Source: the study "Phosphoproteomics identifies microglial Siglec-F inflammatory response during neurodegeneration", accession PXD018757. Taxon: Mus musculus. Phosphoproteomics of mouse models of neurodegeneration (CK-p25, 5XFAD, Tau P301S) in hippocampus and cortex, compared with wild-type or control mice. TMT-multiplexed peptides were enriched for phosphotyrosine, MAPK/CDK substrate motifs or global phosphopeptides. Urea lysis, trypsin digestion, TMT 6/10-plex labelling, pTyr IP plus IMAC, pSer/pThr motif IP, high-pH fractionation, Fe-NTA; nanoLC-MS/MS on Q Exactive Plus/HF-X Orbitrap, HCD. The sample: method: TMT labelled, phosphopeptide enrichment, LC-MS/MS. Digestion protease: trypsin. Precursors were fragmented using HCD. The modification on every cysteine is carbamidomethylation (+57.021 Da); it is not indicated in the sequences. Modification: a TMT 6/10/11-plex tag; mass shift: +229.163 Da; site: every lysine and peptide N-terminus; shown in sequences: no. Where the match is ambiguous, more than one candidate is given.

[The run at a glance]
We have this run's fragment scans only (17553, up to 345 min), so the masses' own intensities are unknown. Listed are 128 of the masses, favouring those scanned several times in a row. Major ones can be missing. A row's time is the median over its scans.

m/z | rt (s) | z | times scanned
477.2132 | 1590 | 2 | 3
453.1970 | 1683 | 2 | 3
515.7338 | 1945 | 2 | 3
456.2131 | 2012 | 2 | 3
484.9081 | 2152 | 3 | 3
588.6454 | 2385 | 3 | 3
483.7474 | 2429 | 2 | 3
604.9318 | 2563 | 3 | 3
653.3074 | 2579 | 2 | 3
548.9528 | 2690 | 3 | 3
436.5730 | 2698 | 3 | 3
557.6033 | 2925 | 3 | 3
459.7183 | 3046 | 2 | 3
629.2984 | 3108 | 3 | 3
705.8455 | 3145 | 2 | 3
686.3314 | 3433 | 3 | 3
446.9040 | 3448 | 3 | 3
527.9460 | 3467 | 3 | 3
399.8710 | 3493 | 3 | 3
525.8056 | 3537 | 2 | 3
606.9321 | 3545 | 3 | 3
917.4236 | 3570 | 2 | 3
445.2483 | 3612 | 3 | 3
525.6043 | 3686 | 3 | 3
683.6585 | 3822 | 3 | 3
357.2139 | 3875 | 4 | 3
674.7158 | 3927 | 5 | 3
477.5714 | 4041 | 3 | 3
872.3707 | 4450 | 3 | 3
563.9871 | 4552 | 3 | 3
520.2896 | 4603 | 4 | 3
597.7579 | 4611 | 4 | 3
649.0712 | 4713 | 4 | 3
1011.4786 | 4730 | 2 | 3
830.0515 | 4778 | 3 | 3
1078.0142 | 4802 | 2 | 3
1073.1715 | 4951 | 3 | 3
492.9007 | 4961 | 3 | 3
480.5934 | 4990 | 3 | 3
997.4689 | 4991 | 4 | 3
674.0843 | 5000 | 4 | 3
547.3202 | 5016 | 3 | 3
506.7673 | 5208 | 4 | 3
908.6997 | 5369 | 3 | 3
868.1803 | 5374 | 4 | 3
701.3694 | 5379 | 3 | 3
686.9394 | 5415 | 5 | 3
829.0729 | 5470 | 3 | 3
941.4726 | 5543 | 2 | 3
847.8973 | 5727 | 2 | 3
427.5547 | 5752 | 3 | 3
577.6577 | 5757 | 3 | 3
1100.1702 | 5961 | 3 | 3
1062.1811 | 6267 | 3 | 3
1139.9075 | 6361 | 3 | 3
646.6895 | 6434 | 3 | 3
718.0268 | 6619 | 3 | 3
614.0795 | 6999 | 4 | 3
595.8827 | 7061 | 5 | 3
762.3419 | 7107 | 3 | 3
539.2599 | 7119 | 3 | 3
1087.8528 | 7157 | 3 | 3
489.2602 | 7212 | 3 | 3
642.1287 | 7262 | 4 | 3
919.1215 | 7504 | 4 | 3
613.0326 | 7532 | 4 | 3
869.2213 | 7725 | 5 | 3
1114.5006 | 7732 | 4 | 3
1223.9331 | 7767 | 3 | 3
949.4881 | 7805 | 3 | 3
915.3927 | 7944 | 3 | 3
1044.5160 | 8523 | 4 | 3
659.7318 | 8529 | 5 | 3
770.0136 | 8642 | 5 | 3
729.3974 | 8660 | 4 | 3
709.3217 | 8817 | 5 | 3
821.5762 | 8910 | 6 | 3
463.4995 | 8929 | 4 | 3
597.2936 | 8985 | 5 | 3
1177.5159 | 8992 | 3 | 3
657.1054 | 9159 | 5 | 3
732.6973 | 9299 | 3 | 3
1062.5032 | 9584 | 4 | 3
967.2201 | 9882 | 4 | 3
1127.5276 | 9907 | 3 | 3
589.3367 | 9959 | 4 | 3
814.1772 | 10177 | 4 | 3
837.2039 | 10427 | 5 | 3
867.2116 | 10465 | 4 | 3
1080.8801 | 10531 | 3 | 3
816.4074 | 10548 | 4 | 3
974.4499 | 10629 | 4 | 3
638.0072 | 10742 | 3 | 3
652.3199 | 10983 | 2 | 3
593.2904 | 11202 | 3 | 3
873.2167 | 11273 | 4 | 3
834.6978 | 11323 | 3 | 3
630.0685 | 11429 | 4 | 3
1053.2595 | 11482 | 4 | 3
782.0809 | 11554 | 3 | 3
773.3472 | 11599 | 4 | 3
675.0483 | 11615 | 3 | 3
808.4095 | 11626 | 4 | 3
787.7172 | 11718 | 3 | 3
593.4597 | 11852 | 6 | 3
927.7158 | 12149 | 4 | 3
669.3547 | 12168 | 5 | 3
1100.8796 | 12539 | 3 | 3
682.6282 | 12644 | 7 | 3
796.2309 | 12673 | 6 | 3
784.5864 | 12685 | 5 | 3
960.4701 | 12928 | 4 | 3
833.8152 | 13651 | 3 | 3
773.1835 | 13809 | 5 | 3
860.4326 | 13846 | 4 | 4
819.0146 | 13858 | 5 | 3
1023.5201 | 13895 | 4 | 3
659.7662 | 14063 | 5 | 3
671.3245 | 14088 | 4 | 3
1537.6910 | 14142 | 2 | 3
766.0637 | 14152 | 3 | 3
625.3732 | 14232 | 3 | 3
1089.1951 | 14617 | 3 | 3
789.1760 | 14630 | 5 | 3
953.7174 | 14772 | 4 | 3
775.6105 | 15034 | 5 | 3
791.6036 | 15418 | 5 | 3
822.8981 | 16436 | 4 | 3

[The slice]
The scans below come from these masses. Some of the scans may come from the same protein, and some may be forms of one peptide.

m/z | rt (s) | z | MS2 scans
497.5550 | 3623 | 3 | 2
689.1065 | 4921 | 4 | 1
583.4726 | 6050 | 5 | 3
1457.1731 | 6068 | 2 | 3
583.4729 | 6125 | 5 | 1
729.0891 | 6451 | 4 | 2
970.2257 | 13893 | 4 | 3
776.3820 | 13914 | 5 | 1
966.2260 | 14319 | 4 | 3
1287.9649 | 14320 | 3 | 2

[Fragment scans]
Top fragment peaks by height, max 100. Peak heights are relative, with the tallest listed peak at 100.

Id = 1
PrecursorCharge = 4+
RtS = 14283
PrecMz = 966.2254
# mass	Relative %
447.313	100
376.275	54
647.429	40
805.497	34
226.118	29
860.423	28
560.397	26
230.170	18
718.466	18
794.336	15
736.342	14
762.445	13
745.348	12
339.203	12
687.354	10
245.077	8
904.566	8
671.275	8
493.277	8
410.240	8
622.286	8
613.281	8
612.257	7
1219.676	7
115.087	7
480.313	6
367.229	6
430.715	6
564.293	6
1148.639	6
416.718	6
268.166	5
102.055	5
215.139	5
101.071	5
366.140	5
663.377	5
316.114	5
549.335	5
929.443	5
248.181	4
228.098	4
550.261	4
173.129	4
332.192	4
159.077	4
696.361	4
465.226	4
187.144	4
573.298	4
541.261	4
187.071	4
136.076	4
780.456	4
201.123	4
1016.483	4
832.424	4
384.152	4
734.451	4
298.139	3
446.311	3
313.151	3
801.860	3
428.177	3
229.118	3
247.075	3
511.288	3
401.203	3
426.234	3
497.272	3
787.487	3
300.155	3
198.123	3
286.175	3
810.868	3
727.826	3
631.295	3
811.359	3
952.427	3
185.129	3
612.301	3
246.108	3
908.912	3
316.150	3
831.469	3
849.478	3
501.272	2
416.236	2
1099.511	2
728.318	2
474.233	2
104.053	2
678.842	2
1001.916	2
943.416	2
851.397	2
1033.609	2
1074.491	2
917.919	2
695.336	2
Fragment assignments: 447.313 -> y2+, 376.275 -> y1+, 647.429 -> y4+, 805.497 -> y6+, 226.118 -> internal PQ, 860.423 -> b5+, 560.397 -> y3+, 230.170 -> intact tag, 718.466 -> y5+, 794.336 -> b12++, 762.445 -> b5-H3PO4+, 745.348 -> b12-H3PO4++, 339.203 -> internal PQL, 245.077 -> internal DE, 904.566 -> y7+, 671.275 -> b10-H2O++, 410.240 -> internal PQLA, 1219.676 -> y10+, 480.313 -> b2+, 367.229 -> b1+, 430.715 -> b5++, 1148.639 -> y9+, 268.166 -> internal LAT-H2O, 102.055 -> imm(E), 215.139 -> internal TL, 101.071 -> imm(Q), 663.377 -> b4-H3PO4+, 316.114 -> internal ADE, 549.335 -> b3-H3PO4+, 929.443 -> b6-H2O+, 228.098 -> internal TGS-H2O, 173.129 -> internal SI-CO, 332.192 -> b4-H3PO4++, 159.077 -> internal TG, 465.226 -> b6-H2O++, 187.144 -> internal TL-CO, 187.071 -> internal AD, 201.123 -> internal SI, 1016.483 -> b7-H3PO4+, 832.424 -> a5+, 298.139 -> internal SID-H2O, 313.151 -> internal SPQ, 428.177 -> internal DSPQ, 229.118 -> internal ID, 247.075 -> internal DM, 511.288 -> internal PQLAT, 401.203 -> internal TLAD, 426.234 -> internal SPQL, 787.487 -> y6-H2O+, 300.155 -> internal LAD, 198.123 -> internal PQ-CO, 286.175 -> internal LAT, 810.868 -> b13-H3PO4++, 631.295 -> b10-H3PO4++, 185.129 -> internal LA, 246.108 -> internal TGS, 316.150 -> internal SID, 849.478 -> b6-H3PO4+, 474.233 -> b6++, 104.053 -> imm(M), 1001.916 -> b16-NH3++, 1033.609 -> y8+, 917.919 -> b15-H3PO4++
Candidates:
1. HLS[Phospho]NVSS[Phospho]TGSIDMVDSPQLATLADEVSASLAK | outside chance
2. HLS[Phospho]NVS[Phospho]STGSIDMVDSPQLATLADEVSASLAK | outside chance
3. HLS[Phospho]NVSSTGS[Phospho]IDMVDSPQLATLADEVSASLAK | outside chance
4. HLS[Phospho]NVSST[Phospho]GSIDMVDSPQLATLADEVSASLAK | outside chance
Positional isomers that this scan does not fully resolve.

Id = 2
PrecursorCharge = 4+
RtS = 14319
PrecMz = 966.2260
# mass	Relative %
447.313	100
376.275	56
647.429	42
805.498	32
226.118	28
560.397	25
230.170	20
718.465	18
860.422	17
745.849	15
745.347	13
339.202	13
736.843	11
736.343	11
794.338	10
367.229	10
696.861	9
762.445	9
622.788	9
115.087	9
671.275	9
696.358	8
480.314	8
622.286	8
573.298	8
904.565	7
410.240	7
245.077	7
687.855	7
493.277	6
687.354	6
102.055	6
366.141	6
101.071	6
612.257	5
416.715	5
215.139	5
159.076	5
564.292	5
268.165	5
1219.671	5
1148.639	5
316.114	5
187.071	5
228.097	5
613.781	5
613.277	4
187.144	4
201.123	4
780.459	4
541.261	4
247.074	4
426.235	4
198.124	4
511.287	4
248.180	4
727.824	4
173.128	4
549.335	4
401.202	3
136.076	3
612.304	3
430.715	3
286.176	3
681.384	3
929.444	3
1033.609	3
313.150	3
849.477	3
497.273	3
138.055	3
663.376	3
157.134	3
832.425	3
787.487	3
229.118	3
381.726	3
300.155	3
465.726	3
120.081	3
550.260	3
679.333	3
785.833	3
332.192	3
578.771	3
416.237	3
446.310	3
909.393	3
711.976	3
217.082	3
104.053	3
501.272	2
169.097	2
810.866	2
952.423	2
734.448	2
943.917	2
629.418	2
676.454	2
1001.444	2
Fragment assignments: 447.313 -> y2+, 376.275 -> y1+, 647.429 -> y4+, 805.498 -> y6+, 226.118 -> internal PQ, 560.397 -> y3+, 230.170 -> intact tag, 718.465 -> y5+, 860.422 -> b5+, 745.849 -> b12-H3PO4++ iso1, 745.347 -> b12-H3PO4++, 339.202 -> internal PQL, 794.338 -> b12++, 367.229 -> b1+, 762.445 -> b5-H3PO4+, 671.275 -> b10-H2O++, 480.314 -> b2+, 904.565 -> y7+, 410.240 -> internal PQLA, 245.077 -> internal DE, 102.055 -> imm(E), 101.071 -> imm(Q), 215.139 -> internal TL, 159.076 -> internal TG, 268.165 -> internal LAT-H2O, 1219.671 -> y10+, 1148.639 -> y9+, 316.114 -> internal ADE, 187.071 -> internal AD, 187.144 -> internal TL-CO, 201.123 -> internal SI, 247.074 -> internal DM, 426.235 -> internal SPQL, 198.124 -> internal PQ-CO, 511.287 -> internal PQLAT, 727.824 -> b11-H2O++, 173.128 -> internal SI-CO, 549.335 -> b3-H3PO4+, 401.202 -> internal TLAD, 430.715 -> b5++, 286.176 -> internal LAT, 929.444 -> b6-H2O+, 1033.609 -> y8+, 313.150 -> internal SPQ, 849.477 -> b6-H3PO4+, 663.376 -> b4-H3PO4+, 832.425 -> a5+, 787.487 -> y6-H2O+, 229.118 -> internal ID, 381.726 -> b5-H3PO4++, 300.155 -> internal LAD, 332.192 -> b4-H3PO4++, 909.393 -> b14++, 217.082 -> internal DE-CO, 104.053 -> imm(M), 810.866 -> b13-H3PO4++, 629.418 -> y4-H2O+
Candidates:
1. HLS[Phospho]NVSS[Phospho]TGSIDMVDSPQLATLADEVSASLAK | uncertain
2. HLS[Phospho]NVSSTGS[Phospho]IDMVDSPQLATLADEVSASLAK | outside chance
3. HLS[Phospho]NVSST[Phospho]GSIDMVDSPQLATLADEVSASLAK | outside chance
Positional isomers that this scan does not fully resolve.

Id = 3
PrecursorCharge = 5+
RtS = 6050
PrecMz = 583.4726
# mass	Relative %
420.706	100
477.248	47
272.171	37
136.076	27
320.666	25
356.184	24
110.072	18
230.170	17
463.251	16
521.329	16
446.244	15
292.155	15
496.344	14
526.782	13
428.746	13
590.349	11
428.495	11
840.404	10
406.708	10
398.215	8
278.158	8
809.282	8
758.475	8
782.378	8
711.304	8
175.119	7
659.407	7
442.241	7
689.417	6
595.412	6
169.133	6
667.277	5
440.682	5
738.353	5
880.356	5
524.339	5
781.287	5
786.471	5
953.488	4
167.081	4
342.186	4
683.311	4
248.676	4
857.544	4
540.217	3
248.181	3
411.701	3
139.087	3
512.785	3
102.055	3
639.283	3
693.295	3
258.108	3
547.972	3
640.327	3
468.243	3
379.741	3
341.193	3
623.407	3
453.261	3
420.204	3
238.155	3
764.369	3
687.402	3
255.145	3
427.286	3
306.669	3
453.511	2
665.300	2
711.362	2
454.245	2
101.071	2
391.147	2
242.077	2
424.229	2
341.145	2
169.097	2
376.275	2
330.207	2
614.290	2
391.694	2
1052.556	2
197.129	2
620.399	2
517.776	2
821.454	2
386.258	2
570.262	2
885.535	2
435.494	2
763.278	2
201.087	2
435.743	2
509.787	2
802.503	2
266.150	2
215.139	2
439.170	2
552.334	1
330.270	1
Fragment assignments: 420.706 -> b6++, 477.248 -> b7++, 272.171 -> y2+, 136.076 -> imm(Y), 320.666 -> b4++, 356.184 -> b5++, 110.072 -> imm(H), 230.170 -> intact tag, 521.329 -> internal YK, 446.244 -> b2+, 292.155 -> b3++, 526.782 -> b8++, 840.404 -> b6+, 175.119 -> y1+, 442.241 -> y4-H3PO4+, 169.133 -> internal PV-CO, 440.682 -> y8-H3PO4++, 880.356 -> y8-H3PO4+, 781.287 -> y7-H3PO4+, 953.488 -> b7+, 540.217 -> y4+, 411.701 -> b6-H2O++, 102.055 -> imm(E), 258.108 -> internal GAE, 640.327 -> b4+, 468.243 -> b7-H2O++, 341.193 -> y3-H3PO4+, 255.145 -> y2-NH3+, 711.362 -> b5+, 391.147 -> y7-H3PO4++, 614.290 -> y6-H3PO4+, 1052.556 -> b8+, 197.129 -> internal PV, 620.399 -> internal VYK, 517.776 -> b8-H2O++, 821.454 -> b11-H3PO4++, 201.087 -> internal AE, 439.170 -> y3+
Candidates:
1. TDHGAEIVYKS[Phospho]PVVS[Phospho]GDTS[Phospho]PR | probable

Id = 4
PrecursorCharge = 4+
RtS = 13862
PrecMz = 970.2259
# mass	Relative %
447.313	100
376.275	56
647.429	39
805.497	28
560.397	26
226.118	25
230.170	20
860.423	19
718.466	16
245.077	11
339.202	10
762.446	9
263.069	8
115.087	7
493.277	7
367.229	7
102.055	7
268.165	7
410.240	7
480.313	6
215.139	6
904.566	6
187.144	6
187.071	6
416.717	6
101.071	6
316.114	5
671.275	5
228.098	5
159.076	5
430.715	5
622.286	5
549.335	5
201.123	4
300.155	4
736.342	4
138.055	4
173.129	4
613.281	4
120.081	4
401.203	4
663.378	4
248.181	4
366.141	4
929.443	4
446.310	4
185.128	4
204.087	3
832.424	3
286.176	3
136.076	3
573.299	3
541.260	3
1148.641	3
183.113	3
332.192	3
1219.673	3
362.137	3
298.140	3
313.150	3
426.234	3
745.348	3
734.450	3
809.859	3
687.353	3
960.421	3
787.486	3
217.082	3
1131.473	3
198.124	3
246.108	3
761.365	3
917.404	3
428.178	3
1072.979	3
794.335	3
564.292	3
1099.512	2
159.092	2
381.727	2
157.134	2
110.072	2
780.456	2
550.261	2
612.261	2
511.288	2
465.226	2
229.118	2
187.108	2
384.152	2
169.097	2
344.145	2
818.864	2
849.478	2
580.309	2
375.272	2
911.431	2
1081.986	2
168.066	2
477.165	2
Fragment assignments: 447.313 -> y2+, 376.275 -> y1+, 647.429 -> y4+, 805.497 -> y6+, 560.397 -> y3+, 226.118 -> internal PQ, 230.170 -> intact tag, 860.423 -> b5+, 718.466 -> y5+, 245.077 -> internal DE, 339.202 -> internal PQL, 762.446 -> b5-H3PO4+, 263.069 -> internal DM[Oxidation], 367.229 -> b1+, 102.055 -> imm(E), 268.165 -> internal LAT-H2O, 410.240 -> internal PQLA, 480.313 -> b2+, 215.139 -> internal TL, 904.566 -> y7+, 187.144 -> internal TL-CO, 187.071 -> internal AD, 101.071 -> imm(Q), 316.114 -> internal ADE, 671.275 -> b10-H2O++, 228.098 -> internal TGS-H2O, 159.076 -> internal TG, 430.715 -> b5++, 549.335 -> b3-H3PO4+, 201.123 -> internal SI, 300.155 -> internal LAD, 173.129 -> internal SI-CO, 401.203 -> internal TLAD, 663.378 -> b4-H3PO4+, 929.443 -> b6-H2O+, 185.128 -> internal LA, 832.424 -> a5+, 286.176 -> internal LAT, 1148.641 -> y9+, 183.113 -> internal SI-H2O, 332.192 -> b4-H3PO4++, 1219.673 -> y10+, 362.137 -> internal DM[Oxidation]V, 313.150 -> internal SPQ, 426.234 -> internal SPQL, 745.348 -> b12-H3PO4++, 787.486 -> y6-H2O+, 217.082 -> internal DE-CO, 198.124 -> internal PQ-CO, 246.108 -> internal TGS, 428.178 -> internal DSPQ, 794.335 -> b12++, 381.727 -> b5-H3PO4++, 157.134 -> internal LA-CO, 110.072 -> imm(H), 511.288 -> internal PQLAT, 465.226 -> b6-H2O++, 229.118 -> internal ID, 187.108 -> internal VS, 169.097 -> internal VS-H2O, 344.145 -> internal DEV, 818.864 -> b13-H3PO4++, 849.478 -> b6-H3PO4+, 1081.986 -> b18-H3PO4++, 477.165 -> internal DM[Oxidation]VD
Candidates:
1. HLS[Phospho]NVSS[Phospho]TGSIDM[Oxidation]VDSPQLATLADEVSASLAK | outside chance
2. HLS[Phospho]NVSSTGS[Phospho]IDM[Oxidation]VDSPQLATLADEVSASLAK | outside chance
3. HLS[Phospho]NVS[Phospho]STGSIDM[Oxidation]VDSPQLATLADEVSASLAK | outside chance
4. HLS[Phospho]NVSST[Phospho]GSIDM[Oxidation]VDSPQLATLADEVSASLAK | outside chance
Positional isomers that this scan does not fully resolve.

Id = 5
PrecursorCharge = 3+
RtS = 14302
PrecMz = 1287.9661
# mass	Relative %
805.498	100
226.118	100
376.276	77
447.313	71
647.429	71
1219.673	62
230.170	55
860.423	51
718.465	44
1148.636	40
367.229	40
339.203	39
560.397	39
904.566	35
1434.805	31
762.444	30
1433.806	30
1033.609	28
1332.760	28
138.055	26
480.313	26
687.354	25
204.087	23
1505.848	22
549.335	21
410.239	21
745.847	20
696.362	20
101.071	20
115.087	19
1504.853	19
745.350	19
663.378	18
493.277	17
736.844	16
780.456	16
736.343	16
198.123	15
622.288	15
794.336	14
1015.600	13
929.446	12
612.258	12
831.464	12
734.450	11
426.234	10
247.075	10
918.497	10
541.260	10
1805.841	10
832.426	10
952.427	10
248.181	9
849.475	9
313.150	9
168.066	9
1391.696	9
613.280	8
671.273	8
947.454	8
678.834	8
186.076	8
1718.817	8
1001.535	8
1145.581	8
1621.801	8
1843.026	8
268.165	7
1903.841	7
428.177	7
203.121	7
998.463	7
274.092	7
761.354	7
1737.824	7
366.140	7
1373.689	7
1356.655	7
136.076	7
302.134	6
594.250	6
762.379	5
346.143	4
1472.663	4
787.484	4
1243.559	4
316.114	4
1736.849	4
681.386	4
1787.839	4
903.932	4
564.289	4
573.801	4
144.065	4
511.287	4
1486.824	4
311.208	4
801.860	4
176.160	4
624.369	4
Fragment assignments: 805.498 -> y6+, 226.118 -> internal PQ, 376.276 -> y1+, 447.313 -> y2+, 647.429 -> y4+, 1219.673 -> y10+, 230.170 -> intact tag, 860.423 -> b5+, 718.465 -> y5+, 1148.636 -> y9+, 367.229 -> b1+, 339.203 -> internal PQL, 560.397 -> y3+, 904.566 -> y7+, 1434.805 -> y12+ iso1, 762.444 -> b5-H3PO4+, 1433.806 -> y12+, 1033.609 -> y8+, 1332.760 -> y11+, 480.313 -> b2+, 1505.848 -> y13+ iso1, 549.335 -> b3-H3PO4+, 410.239 -> internal PQLA, 745.847 -> b12-H3PO4++ iso1, 101.071 -> imm(Q), 1504.853 -> y13+, 745.350 -> b12-H3PO4++, 663.378 -> b4-H3PO4+, 198.123 -> internal PQ-CO, 794.336 -> b12++, 1015.600 -> y8-H2O+, 929.446 -> b6-H2O+, 426.234 -> internal SPQL, 247.075 -> internal DM, 832.426 -> a5+, 849.475 -> b6-H3PO4+, 313.150 -> internal SPQ, 671.273 -> b10-H2O++, 947.454 -> b6+, 1843.026 -> y16+, 428.177 -> internal DSPQ, 761.354 -> b4+, 302.134 -> internal VDS, 346.143 -> internal DMV, 787.484 -> y6-H2O+, 316.114 -> internal ADE, 511.287 -> internal PQLAT, 1486.824 -> y13-H2O+, 624.369 -> internal PQLATL
Candidates:
1. HLS[Phospho]NVSSTGS[Phospho]IDMVDSPQLATLADEVSASLAK | uncertain
2. HLS[Phospho]NVSS[Phospho]TGSIDMVDSPQLATLADEVSASLAK | outside chance
3. HLS[Phospho]NVSST[Phospho]GSIDMVDSPQLATLADEVSASLAK | outside chance
Positional isomers that this scan does not fully resolve.

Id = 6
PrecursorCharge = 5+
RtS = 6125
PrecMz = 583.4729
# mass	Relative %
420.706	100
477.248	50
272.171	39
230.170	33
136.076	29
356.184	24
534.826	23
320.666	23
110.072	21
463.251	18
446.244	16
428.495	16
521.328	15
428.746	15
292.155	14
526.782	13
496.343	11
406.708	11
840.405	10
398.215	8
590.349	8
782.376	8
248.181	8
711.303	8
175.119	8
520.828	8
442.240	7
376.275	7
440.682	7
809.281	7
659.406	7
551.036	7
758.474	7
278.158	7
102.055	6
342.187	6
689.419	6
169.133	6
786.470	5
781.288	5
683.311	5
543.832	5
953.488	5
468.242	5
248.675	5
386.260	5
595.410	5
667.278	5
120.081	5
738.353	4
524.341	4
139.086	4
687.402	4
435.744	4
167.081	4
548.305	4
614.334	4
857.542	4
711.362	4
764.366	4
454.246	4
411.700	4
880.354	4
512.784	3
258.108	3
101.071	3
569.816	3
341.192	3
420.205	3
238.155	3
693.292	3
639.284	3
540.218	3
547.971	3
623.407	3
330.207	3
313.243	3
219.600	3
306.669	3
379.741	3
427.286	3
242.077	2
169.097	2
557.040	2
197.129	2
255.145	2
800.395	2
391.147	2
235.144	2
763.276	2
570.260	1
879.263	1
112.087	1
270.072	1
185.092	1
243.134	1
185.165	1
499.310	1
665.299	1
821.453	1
Same precursor as scan 3. Recurring here: scan 3's b6+, b6++, b7+, b7++, b8++, y1+, y2+ and y4+.
Fragment assignments: 420.706 -> b6++, 477.248 -> b7++, 272.171 -> y2+, 230.170 -> intact tag, 136.076 -> imm(Y), 356.184 -> b5++, 320.666 -> b4++, 110.072 -> imm(H), 446.244 -> b2+, 521.328 -> internal YK, 292.155 -> b3++, 526.782 -> b8++, 840.405 -> b6+, 175.119 -> y1+, 442.240 -> y4-H3PO4+, 440.682 -> y8-H3PO4++, 102.055 -> imm(E), 169.133 -> internal PV-CO, 781.288 -> y7-H3PO4+, 953.488 -> b7+, 468.242 -> b7-H2O++, 711.362 -> b5+, 411.700 -> b6-H2O++, 880.354 -> y8-H3PO4+, 258.108 -> internal GAE, 341.192 -> y3-H3PO4+, 540.218 -> y4+, 197.129 -> internal PV, 255.145 -> y2-NH3+, 391.147 -> y7-H3PO4++, 879.263 -> y7+, 112.087 -> imm(R-NH3), 243.134 -> internal EI, 821.453 -> b11-H3PO4++
Candidates:
1. TDHGAEIVYKS[Phospho]PVVS[Phospho]GDTS[Phospho]PR | probable

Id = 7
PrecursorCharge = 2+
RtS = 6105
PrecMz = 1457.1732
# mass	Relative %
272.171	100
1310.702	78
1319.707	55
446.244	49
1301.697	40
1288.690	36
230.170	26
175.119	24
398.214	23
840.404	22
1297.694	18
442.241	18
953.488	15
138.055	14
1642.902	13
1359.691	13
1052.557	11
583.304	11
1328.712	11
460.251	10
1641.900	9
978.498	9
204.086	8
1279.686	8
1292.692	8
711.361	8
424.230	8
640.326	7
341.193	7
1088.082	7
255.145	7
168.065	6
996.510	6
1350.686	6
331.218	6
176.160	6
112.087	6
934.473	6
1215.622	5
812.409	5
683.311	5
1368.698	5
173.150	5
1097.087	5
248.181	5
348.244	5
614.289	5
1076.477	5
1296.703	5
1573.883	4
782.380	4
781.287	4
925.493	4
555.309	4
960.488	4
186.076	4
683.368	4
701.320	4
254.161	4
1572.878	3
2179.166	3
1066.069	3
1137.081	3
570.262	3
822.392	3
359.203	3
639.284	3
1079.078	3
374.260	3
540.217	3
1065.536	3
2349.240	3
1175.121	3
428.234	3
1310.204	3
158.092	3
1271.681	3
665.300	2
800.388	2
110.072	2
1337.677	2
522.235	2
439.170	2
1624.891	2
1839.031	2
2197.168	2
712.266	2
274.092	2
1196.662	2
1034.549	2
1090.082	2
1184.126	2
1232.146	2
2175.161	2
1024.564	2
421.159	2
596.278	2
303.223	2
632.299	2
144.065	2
The same neutral mass as scan 6, in a different charge state and at about the same time. Recurring here: scan 6's b2+, b5+, b6+, b7+, y1+, y2+ and y4+.
Fragment assignments: 272.171 -> y2+, 446.244 -> b2+, 230.170 -> intact tag, 175.119 -> y1+, 840.404 -> b6+, 442.241 -> y4-H3PO4+, 953.488 -> b7+, 1642.902 -> b11-H3PO4+ iso1, 1052.557 -> b8+, 583.304 -> b3+, 1641.900 -> b11-H3PO4+, 711.361 -> b5+, 640.326 -> b4+, 341.193 -> y3-H3PO4+, 255.145 -> y2-NH3+, 331.218 -> b1+, 112.087 -> imm(R-NH3), 1215.622 -> b9+, 812.409 -> a6+, 614.289 -> y6-H3PO4+, 1076.477 -> y10-H3PO4+, 1573.883 -> b10+ iso1, 781.287 -> y7-H3PO4+, 925.493 -> a7+, 555.309 -> a3+, 683.368 -> a5+, 254.161 -> y2-H2O+, 1572.878 -> b10+, 822.392 -> b6-H2O+, 540.217 -> y4+, 428.234 -> b2-H2O+, 158.092 -> y1-NH3+, 110.072 -> imm(H), 439.170 -> y3+, 712.266 -> y6+, 1034.549 -> b8-H2O+, 1024.564 -> a8+, 421.159 -> y3-H2O+, 303.223 -> a1+
Candidates:
1. TDHGAEIVYKS[Phospho]PVVS[Phospho]GDTS[Phospho]PR | secure

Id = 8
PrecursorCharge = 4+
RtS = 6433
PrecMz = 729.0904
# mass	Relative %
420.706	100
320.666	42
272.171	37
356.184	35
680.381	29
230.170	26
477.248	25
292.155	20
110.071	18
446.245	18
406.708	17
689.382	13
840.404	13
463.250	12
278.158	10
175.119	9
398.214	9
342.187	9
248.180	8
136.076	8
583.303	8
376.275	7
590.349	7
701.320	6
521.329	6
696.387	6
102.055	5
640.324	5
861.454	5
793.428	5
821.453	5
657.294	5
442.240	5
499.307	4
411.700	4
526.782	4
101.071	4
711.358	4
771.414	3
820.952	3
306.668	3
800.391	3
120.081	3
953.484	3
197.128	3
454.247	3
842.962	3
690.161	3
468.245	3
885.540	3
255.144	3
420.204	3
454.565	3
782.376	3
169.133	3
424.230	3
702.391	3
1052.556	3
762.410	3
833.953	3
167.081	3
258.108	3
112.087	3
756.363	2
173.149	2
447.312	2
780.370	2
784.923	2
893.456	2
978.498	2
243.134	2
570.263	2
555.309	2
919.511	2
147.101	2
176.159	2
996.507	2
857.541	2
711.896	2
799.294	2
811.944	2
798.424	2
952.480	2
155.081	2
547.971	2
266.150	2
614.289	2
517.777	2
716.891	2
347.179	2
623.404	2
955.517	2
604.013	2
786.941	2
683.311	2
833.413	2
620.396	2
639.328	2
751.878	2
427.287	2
Same neutral mass as scan 7, at another charge, but 5 min later. A modification may sit on another residue here, which would move the fragments between the two sites. Shared peaks include scan 7's b3+, b4+, b5+, b6+, b7+, b8+, y1+ and y2+.
Fragment assignments: 420.706 -> b6++, 320.666 -> b4++, 272.171 -> y2+, 356.184 -> b5++, 230.170 -> intact tag, 477.248 -> b7++, 292.155 -> b3++, 110.071 -> imm(H), 446.245 -> b2+, 840.404 -> b6+, 175.119 -> y1+, 136.076 -> imm(Y), 583.303 -> b3+, 701.320 -> y7-H3PO4+, 102.055 -> imm(E), 640.324 -> b4+, 442.240 -> y4-H3PO4+, 411.700 -> b6-H2O++, 526.782 -> b8++, 711.358 -> b5+, 800.391 -> y8-H3PO4+, 953.484 -> b7+, 197.128 -> internal PV, 468.245 -> b7-H2O++, 255.144 -> y2-NH3+, 169.133 -> internal PV-CO, 1052.556 -> b8+, 258.108 -> internal GAE, 112.087 -> imm(R-NH3), 243.134 -> internal EI, 555.309 -> a3+, 996.507 -> y10-H3PO4+, 799.294 -> y7+, 614.289 -> y6-H3PO4+, 517.777 -> b8-H2O++, 347.179 -> b5-H2O++
Candidates:
1. TDHGAEIVY[Phospho]KS[Phospho]PVVSGDTS[Phospho]PR | probable

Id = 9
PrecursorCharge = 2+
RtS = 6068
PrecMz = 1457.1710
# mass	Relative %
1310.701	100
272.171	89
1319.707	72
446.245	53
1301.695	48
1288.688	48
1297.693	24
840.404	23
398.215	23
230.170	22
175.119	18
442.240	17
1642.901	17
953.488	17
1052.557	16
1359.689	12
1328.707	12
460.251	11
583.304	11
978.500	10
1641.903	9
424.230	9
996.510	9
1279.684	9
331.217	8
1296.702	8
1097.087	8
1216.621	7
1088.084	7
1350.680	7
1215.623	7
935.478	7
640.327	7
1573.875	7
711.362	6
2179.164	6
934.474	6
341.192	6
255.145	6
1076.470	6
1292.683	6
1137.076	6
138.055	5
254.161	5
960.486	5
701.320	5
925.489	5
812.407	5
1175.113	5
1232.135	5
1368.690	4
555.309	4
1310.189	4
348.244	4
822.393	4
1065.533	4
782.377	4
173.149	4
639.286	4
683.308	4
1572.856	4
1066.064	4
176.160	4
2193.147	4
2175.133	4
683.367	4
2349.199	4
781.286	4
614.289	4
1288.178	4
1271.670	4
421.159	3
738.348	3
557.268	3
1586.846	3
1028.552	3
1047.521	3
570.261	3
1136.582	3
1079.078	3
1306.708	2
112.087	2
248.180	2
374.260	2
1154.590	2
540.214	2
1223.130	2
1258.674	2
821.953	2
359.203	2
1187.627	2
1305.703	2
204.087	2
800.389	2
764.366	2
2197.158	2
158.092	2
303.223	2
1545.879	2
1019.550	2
Fragment assignments: nothing assigned
Candidates: not identified

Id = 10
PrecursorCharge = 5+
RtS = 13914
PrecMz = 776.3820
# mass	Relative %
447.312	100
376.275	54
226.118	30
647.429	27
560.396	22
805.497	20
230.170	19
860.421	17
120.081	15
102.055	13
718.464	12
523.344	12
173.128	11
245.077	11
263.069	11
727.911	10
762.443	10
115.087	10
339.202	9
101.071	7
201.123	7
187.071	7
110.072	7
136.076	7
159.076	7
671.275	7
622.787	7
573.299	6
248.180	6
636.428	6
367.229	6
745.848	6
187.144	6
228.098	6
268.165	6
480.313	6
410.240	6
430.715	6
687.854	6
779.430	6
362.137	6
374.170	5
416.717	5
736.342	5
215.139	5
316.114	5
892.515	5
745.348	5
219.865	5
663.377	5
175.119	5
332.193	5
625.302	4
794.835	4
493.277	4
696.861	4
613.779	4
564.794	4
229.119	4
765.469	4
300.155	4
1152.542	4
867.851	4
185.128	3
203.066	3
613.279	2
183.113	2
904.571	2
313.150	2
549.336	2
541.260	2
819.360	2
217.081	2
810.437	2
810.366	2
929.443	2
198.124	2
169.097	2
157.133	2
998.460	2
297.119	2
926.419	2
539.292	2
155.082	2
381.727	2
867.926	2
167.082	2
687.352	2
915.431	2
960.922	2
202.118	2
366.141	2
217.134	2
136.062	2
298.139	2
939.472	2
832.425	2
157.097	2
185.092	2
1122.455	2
Fragment assignments: 447.312 -> y2+, 376.275 -> y1+, 226.118 -> internal PQ, 647.429 -> y4+, 560.396 -> y3+, 805.497 -> y6+, 230.170 -> intact tag, 860.421 -> b5+, 102.055 -> imm(E), 718.464 -> y5+, 173.128 -> internal SI-CO, 245.077 -> internal DE, 263.069 -> internal DM[Oxidation], 762.443 -> b5-H3PO4+, 339.202 -> internal PQL, 101.071 -> imm(Q), 201.123 -> internal SI, 187.071 -> internal AD, 110.072 -> imm(H), 159.076 -> internal TG, 671.275 -> b10-H2O++, 367.229 -> b1+, 745.848 -> b12-H3PO4++ iso1, 187.144 -> internal TL-CO, 480.313 -> b2+, 410.240 -> internal PQLA, 430.715 -> b5++, 362.137 -> internal DM[Oxidation]V, 215.139 -> internal TL, 316.114 -> internal ADE, 745.348 -> b12-H3PO4++, 663.377 -> b4-H3PO4+, 332.193 -> b4-H3PO4++, 229.119 -> internal ID, 300.155 -> internal LAD, 867.851 -> b13++, 185.128 -> internal LA, 203.066 -> internal DS, 183.113 -> internal SI-H2O, 904.571 -> y7+, 313.150 -> internal SPQ, 549.336 -> b3-H3PO4+, 217.081 -> internal DE-CO, 929.443 -> b6-H3PO4+, 198.124 -> internal PQ-CO, 157.133 -> internal LA-CO, 381.727 -> b5-H3PO4++, 167.082 -> internal SP-H2O, 832.425 -> a5+, 157.097 -> internal SP-CO, 185.092 -> internal SP, 1122.455 -> b18-NH3++
Candidates:
1. HLS[Phospho]NVS[Phospho]STGSIDM[Oxidation]VDSPQLATLADEVSASLAK | outside chance
2. HLS[Phospho]NVSS[Phospho]TGSIDM[Oxidation]VDSPQLATLADEVSASLAK | outside chance
3. HLS[Phospho]NVSSTGS[Phospho]IDM[Oxidation]VDSPQLATLADEVSASLAK | outside chance
4. HLS[Phospho]NVSST[Phospho]GSIDM[Oxidation]VDSPQLATLADEVSASLAK | outside chance
Positional isomers that this scan does not fully resolve.

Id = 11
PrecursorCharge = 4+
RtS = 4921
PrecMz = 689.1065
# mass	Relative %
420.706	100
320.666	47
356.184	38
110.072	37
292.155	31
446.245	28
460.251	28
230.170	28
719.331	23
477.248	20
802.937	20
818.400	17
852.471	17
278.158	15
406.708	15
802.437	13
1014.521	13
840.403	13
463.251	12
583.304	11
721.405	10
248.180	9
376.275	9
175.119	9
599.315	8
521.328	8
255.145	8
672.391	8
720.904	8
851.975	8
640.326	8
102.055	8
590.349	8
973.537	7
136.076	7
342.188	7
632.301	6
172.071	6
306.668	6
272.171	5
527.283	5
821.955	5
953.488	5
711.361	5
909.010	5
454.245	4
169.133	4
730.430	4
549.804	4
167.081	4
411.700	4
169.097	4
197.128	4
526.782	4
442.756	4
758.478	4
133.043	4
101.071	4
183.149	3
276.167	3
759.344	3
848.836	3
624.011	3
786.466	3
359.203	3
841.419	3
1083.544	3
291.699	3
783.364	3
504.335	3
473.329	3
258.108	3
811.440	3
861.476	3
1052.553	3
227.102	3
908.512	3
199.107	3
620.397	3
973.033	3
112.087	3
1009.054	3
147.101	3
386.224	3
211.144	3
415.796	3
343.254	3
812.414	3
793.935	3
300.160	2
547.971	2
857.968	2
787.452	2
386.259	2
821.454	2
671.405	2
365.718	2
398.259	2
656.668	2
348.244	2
Against scan 3, this peptide measures about 159.93 Da lighter. Shared peaks include scan 3's b6+, b6++, b7+, b7++, b8+, b8++, y1+ and y2+.
Fragment assignments: 420.706 -> b6++, 320.666 -> b4++, 356.184 -> b5++, 110.072 -> imm(H), 292.155 -> b3++, 446.245 -> b2+, 460.251 -> y4+, 230.170 -> intact tag, 719.331 -> y7+, 477.248 -> b7++, 802.937 -> y13-H3PO4++ iso1, 818.400 -> y8+, 802.437 -> y13-H3PO4++, 1014.521 -> y10+, 840.403 -> b6+, 583.304 -> b3+, 721.405 -> y12-H3PO4++ iso1, 175.119 -> y1+, 521.328 -> internal YK, 255.145 -> y2-NH3+, 720.904 -> y12-H3PO4++, 851.975 -> y14-H3PO4++, 640.326 -> b4+, 102.055 -> imm(E), 136.076 -> imm(Y), 632.301 -> y6+, 272.171 -> y2+, 953.488 -> b7+, 711.361 -> b5+, 909.010 -> y15-H3PO4++ iso1, 169.133 -> internal PV-CO, 411.700 -> b6-H2O++, 197.128 -> internal PV, 526.782 -> b8++, 359.203 -> y3+, 1083.544 -> y11-H3PO4+, 258.108 -> internal GAE, 1052.553 -> b8+, 908.512 -> y15-H3PO4++, 620.397 -> internal VYK, 973.033 -> y16-H3PO4++, 112.087 -> imm(R-NH3), 812.414 -> a6+, 821.454 -> b11-H3PO4++
Candidates:
1. TDHGAEIVYKS[Phospho]PVVSGDTSPR | secure

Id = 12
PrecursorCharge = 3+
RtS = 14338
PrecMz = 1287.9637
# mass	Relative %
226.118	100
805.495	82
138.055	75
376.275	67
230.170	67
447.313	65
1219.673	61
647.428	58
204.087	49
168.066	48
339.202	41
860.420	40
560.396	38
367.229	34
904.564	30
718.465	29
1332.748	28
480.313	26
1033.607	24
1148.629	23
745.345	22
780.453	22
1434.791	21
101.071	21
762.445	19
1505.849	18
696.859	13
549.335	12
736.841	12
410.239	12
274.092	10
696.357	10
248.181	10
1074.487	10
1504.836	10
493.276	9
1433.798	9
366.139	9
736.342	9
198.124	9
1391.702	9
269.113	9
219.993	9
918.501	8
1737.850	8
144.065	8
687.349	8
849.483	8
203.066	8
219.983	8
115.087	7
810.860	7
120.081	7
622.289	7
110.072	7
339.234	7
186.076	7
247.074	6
Fragment assignments: 226.118 -> internal PQ, 805.495 -> y6+, 376.275 -> y1+, 230.170 -> intact tag, 447.313 -> y2+, 1219.673 -> y10+, 647.428 -> y4+, 339.202 -> internal PQL, 860.420 -> b5+, 560.396 -> y3+, 367.229 -> b1+, 904.564 -> y7+, 718.465 -> y5+, 1332.748 -> y11+, 480.313 -> b2+, 1033.607 -> y8+, 1148.629 -> y9+, 745.345 -> b12-H3PO4++, 101.071 -> imm(Q), 762.445 -> b5-H3PO4+, 1505.849 -> y13+ iso1, 549.335 -> b3-H3PO4+, 410.239 -> internal PQLA, 1504.836 -> y13+, 1433.798 -> y12+, 198.124 -> internal PQ-CO, 849.483 -> b6-H3PO4+, 203.066 -> internal DS, 810.860 -> b13-H3PO4++, 110.072 -> imm(H), 339.234 -> a1+, 247.074 -> internal DM
Candidates:
1. HLS[Phospho]NVSSTGS[Phospho]IDMVDSPQLATLADEVSASLAK | outside chance
2. HLS[Phospho]NVSS[Phospho]TGSIDMVDSPQLATLADEVSASLAK | outside chance
3. HLS[Phospho]NVSST[Phospho]GSIDMVDSPQLATLADEVSASLAK | outside chance
4. HLSNVS[Phospho]S[Phospho]TGSIDMVDSPQLATLADEVSASLAK | outside chance
Positional isomers that this scan does not fully resolve.

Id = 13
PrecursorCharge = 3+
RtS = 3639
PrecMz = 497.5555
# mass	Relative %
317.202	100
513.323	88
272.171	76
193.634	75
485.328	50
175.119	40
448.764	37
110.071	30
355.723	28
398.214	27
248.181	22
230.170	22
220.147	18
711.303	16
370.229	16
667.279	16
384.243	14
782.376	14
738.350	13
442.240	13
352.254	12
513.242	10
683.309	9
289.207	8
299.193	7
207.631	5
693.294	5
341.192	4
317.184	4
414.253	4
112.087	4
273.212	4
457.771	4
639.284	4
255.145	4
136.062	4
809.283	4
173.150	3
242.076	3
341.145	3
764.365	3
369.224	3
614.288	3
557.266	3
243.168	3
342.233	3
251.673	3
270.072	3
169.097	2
Fragment assignments: 317.202 -> b1+, 513.323 -> b3+, 272.171 -> y2+, 485.328 -> a3+, 175.119 -> y1+, 230.170 -> intact tag, 442.240 -> y4-H3PO4+, 289.207 -> a1+, 341.192 -> y3-H3PO4+, 414.253 -> b2+, 112.087 -> imm(R-NH3), 255.145 -> y2-NH3+, 614.288 -> y6-H3PO4+, 557.266 -> y5-H3PO4+
Candidates:
1. SPVVS[Phospho]GDTS[Phospho]PR | probable

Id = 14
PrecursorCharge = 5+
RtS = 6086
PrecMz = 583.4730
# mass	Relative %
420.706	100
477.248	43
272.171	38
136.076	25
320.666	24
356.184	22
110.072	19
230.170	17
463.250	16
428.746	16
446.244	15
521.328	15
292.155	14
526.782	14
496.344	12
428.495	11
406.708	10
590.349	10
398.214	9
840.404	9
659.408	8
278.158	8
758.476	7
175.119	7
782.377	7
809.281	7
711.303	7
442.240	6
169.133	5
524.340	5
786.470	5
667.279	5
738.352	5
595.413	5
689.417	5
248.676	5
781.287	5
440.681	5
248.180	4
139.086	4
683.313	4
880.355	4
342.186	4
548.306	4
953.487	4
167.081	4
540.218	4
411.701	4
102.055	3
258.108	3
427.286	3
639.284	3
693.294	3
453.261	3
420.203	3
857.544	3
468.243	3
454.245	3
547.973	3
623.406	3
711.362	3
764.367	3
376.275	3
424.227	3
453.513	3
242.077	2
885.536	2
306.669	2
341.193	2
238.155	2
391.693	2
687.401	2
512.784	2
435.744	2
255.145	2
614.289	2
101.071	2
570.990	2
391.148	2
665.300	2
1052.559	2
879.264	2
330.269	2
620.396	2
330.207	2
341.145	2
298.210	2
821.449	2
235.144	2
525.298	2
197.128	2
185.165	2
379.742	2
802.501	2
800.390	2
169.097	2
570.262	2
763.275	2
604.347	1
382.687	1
The same precursor as scan 6. Recurring here: scan 6's b6++, b7+, b7++, b8++, y1+, y2+, y4+ and y7+.
Fragment assignments: 420.706 -> b6++, 477.248 -> b7++, 272.171 -> y2+, 136.076 -> imm(Y), 320.666 -> b4++, 356.184 -> b5++, 110.072 -> imm(H), 230.170 -> intact tag, 446.244 -> b2+, 521.328 -> internal YK, 292.155 -> b3++, 526.782 -> b8++, 840.404 -> b6+, 175.119 -> y1+, 442.240 -> y4-H3PO4+, 169.133 -> internal PV-CO, 781.287 -> y7-H3PO4+, 440.681 -> y8-H3PO4++, 880.355 -> y8-H3PO4+, 953.487 -> b7+, 540.218 -> y4+, 411.701 -> b6-H2O++, 102.055 -> imm(E), 258.108 -> internal GAE, 468.243 -> b7-H2O++, 711.362 -> b5+, 341.193 -> y3-H3PO4+, 255.145 -> y2-NH3+, 614.289 -> y6-H3PO4+, 391.148 -> y7-H3PO4++, 1052.559 -> b8+, 879.264 -> y7+, 620.396 -> internal VYK, 821.449 -> b11-H3PO4++, 197.128 -> internal PV
Candidates:
1. TDHGAEIVYKS[Phospho]PVVS[Phospho]GDTS[Phospho]PR | probable

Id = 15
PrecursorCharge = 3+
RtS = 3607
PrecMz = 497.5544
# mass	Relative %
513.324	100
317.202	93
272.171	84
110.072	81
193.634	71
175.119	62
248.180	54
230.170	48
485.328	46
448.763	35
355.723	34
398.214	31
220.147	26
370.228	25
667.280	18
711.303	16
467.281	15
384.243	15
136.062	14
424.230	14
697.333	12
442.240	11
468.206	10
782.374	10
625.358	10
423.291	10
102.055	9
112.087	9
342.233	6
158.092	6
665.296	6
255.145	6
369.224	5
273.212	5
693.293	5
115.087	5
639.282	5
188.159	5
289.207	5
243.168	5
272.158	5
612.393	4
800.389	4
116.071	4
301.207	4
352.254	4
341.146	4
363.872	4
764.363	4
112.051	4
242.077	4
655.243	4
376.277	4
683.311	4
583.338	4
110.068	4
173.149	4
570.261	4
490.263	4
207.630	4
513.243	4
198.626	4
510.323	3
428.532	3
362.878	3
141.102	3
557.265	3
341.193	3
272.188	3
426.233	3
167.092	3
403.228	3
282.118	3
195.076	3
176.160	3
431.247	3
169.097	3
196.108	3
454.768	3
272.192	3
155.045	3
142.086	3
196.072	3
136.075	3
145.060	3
The same precursor as scan 13. Shared peaks include that scan's b1+, b3+, y1+ and y2+.
Fragment assignments: 513.324 -> b3+, 317.202 -> b1+, 272.171 -> y2+, 175.119 -> y1+, 230.170 -> intact tag, 485.328 -> a3+, 442.240 -> y4-H3PO4+, 112.087 -> imm(R-NH3), 158.092 -> y1-NH3+, 255.145 -> y2-NH3+, 289.207 -> a1+, 612.393 -> b4+, 655.243 -> y5+, 557.265 -> y5-H3PO4+, 341.193 -> y3-H3PO4+
Candidates:
1. SPVVS[Phospho]GDTS[Phospho]PR | probable
2. SPVVS[Phospho]GDT[Phospho]SPR | outside chance
Positional isomers that this scan does not fully resolve.

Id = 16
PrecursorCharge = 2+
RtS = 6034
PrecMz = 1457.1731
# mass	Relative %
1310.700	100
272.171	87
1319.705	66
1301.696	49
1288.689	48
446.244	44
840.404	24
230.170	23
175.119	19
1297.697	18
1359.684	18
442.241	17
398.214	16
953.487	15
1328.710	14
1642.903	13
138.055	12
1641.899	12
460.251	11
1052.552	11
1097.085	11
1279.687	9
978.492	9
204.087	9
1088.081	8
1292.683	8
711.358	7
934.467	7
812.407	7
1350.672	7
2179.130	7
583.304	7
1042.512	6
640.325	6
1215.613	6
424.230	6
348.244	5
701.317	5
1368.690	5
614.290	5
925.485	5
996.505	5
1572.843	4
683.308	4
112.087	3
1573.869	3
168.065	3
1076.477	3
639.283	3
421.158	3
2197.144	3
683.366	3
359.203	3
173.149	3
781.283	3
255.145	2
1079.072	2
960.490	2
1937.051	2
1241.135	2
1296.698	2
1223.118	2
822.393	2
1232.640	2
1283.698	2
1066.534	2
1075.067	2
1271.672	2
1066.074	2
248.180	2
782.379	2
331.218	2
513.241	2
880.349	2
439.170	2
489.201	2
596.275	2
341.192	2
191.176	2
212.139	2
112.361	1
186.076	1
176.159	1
Same precursor as scan 7. Shared peaks include that scan's b5+, b6+, b7+, b8+, b9+, y1+, y2+ and y3+.
Fragment assignments: 272.171 -> y2+, 446.244 -> b2+, 840.404 -> b6+, 230.170 -> intact tag, 175.119 -> y1+, 442.241 -> y4-H3PO4+, 953.487 -> b7+, 1642.903 -> b11-H3PO4+ iso1, 1641.899 -> b11-H3PO4+, 1052.552 -> b8+, 711.358 -> b5+, 812.407 -> a6+, 583.304 -> b3+, 640.325 -> b4+, 1215.613 -> b9+, 614.290 -> y6-H3PO4+, 112.087 -> imm(R-NH3), 1076.477 -> y10-H3PO4+, 421.158 -> y3-H2O+, 683.366 -> a5+, 781.283 -> y7-H3PO4+, 255.145 -> y2-NH3+, 822.393 -> b6-H2O+, 331.218 -> b1+, 880.349 -> y8-H3PO4+, 439.170 -> y3+, 341.192 -> y3-H3PO4+
Candidates:
1. TDHGAEIVYKS[Phospho]PVVS[Phospho]GDTS[Phospho]PR | secure

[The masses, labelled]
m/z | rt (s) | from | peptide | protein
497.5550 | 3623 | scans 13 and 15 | SPVVS[Phospho]GDTS[Phospho]PR | Mapt
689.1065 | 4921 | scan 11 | TDHGAEIVYKS[Phospho]PVVSGDTSPR | Mapt
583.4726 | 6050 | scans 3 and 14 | TDHGAEIVYKS[Phospho]PVVS[Phospho]GDTS[Phospho]PR | Mapt
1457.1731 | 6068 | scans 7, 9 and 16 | TDHGAEIVYKS[Phospho]PVVS[Phospho]GDTS[Phospho]PR | Mapt
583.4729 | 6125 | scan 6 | TDHGAEIVYKS[Phospho]PVVS[Phospho]GDTS[Phospho]PR | Mapt
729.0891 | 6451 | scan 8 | TDHGAEIVY[Phospho]KS[Phospho]PVVSGDTS[Phospho]PR | Mapt
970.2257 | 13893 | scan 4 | HLS[Phospho]NVSS[Phospho]TGSIDM[Oxidation]VDSPQLATLADEVSASLAK (site uncertain) | Mapt
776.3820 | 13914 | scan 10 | HLS[Phospho]NVS[Phospho]STGSIDM[Oxidation]VDSPQLATLADEVSASLAK (site uncertain) | Mapt
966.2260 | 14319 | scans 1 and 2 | HLS[Phospho]NVSS[Phospho]TGSIDMVDSPQLATLADEVSASLAK (site uncertain) | Mapt
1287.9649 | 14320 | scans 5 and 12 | HLS[Phospho]NVSSTGS[Phospho]IDMVDSPQLATLADEVSASLAK (site uncertain) | Mapt

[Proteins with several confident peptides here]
- Scans 1, 2, 3, 4, 5, 6, 7, 8, 10, 11, 13, 14, 15 and 16: 3 peptides of Microtubule-associated protein tau (Mapt, P10637). These scans cover residues 678-730 of its 733 residues. Scan 12 may belong here too.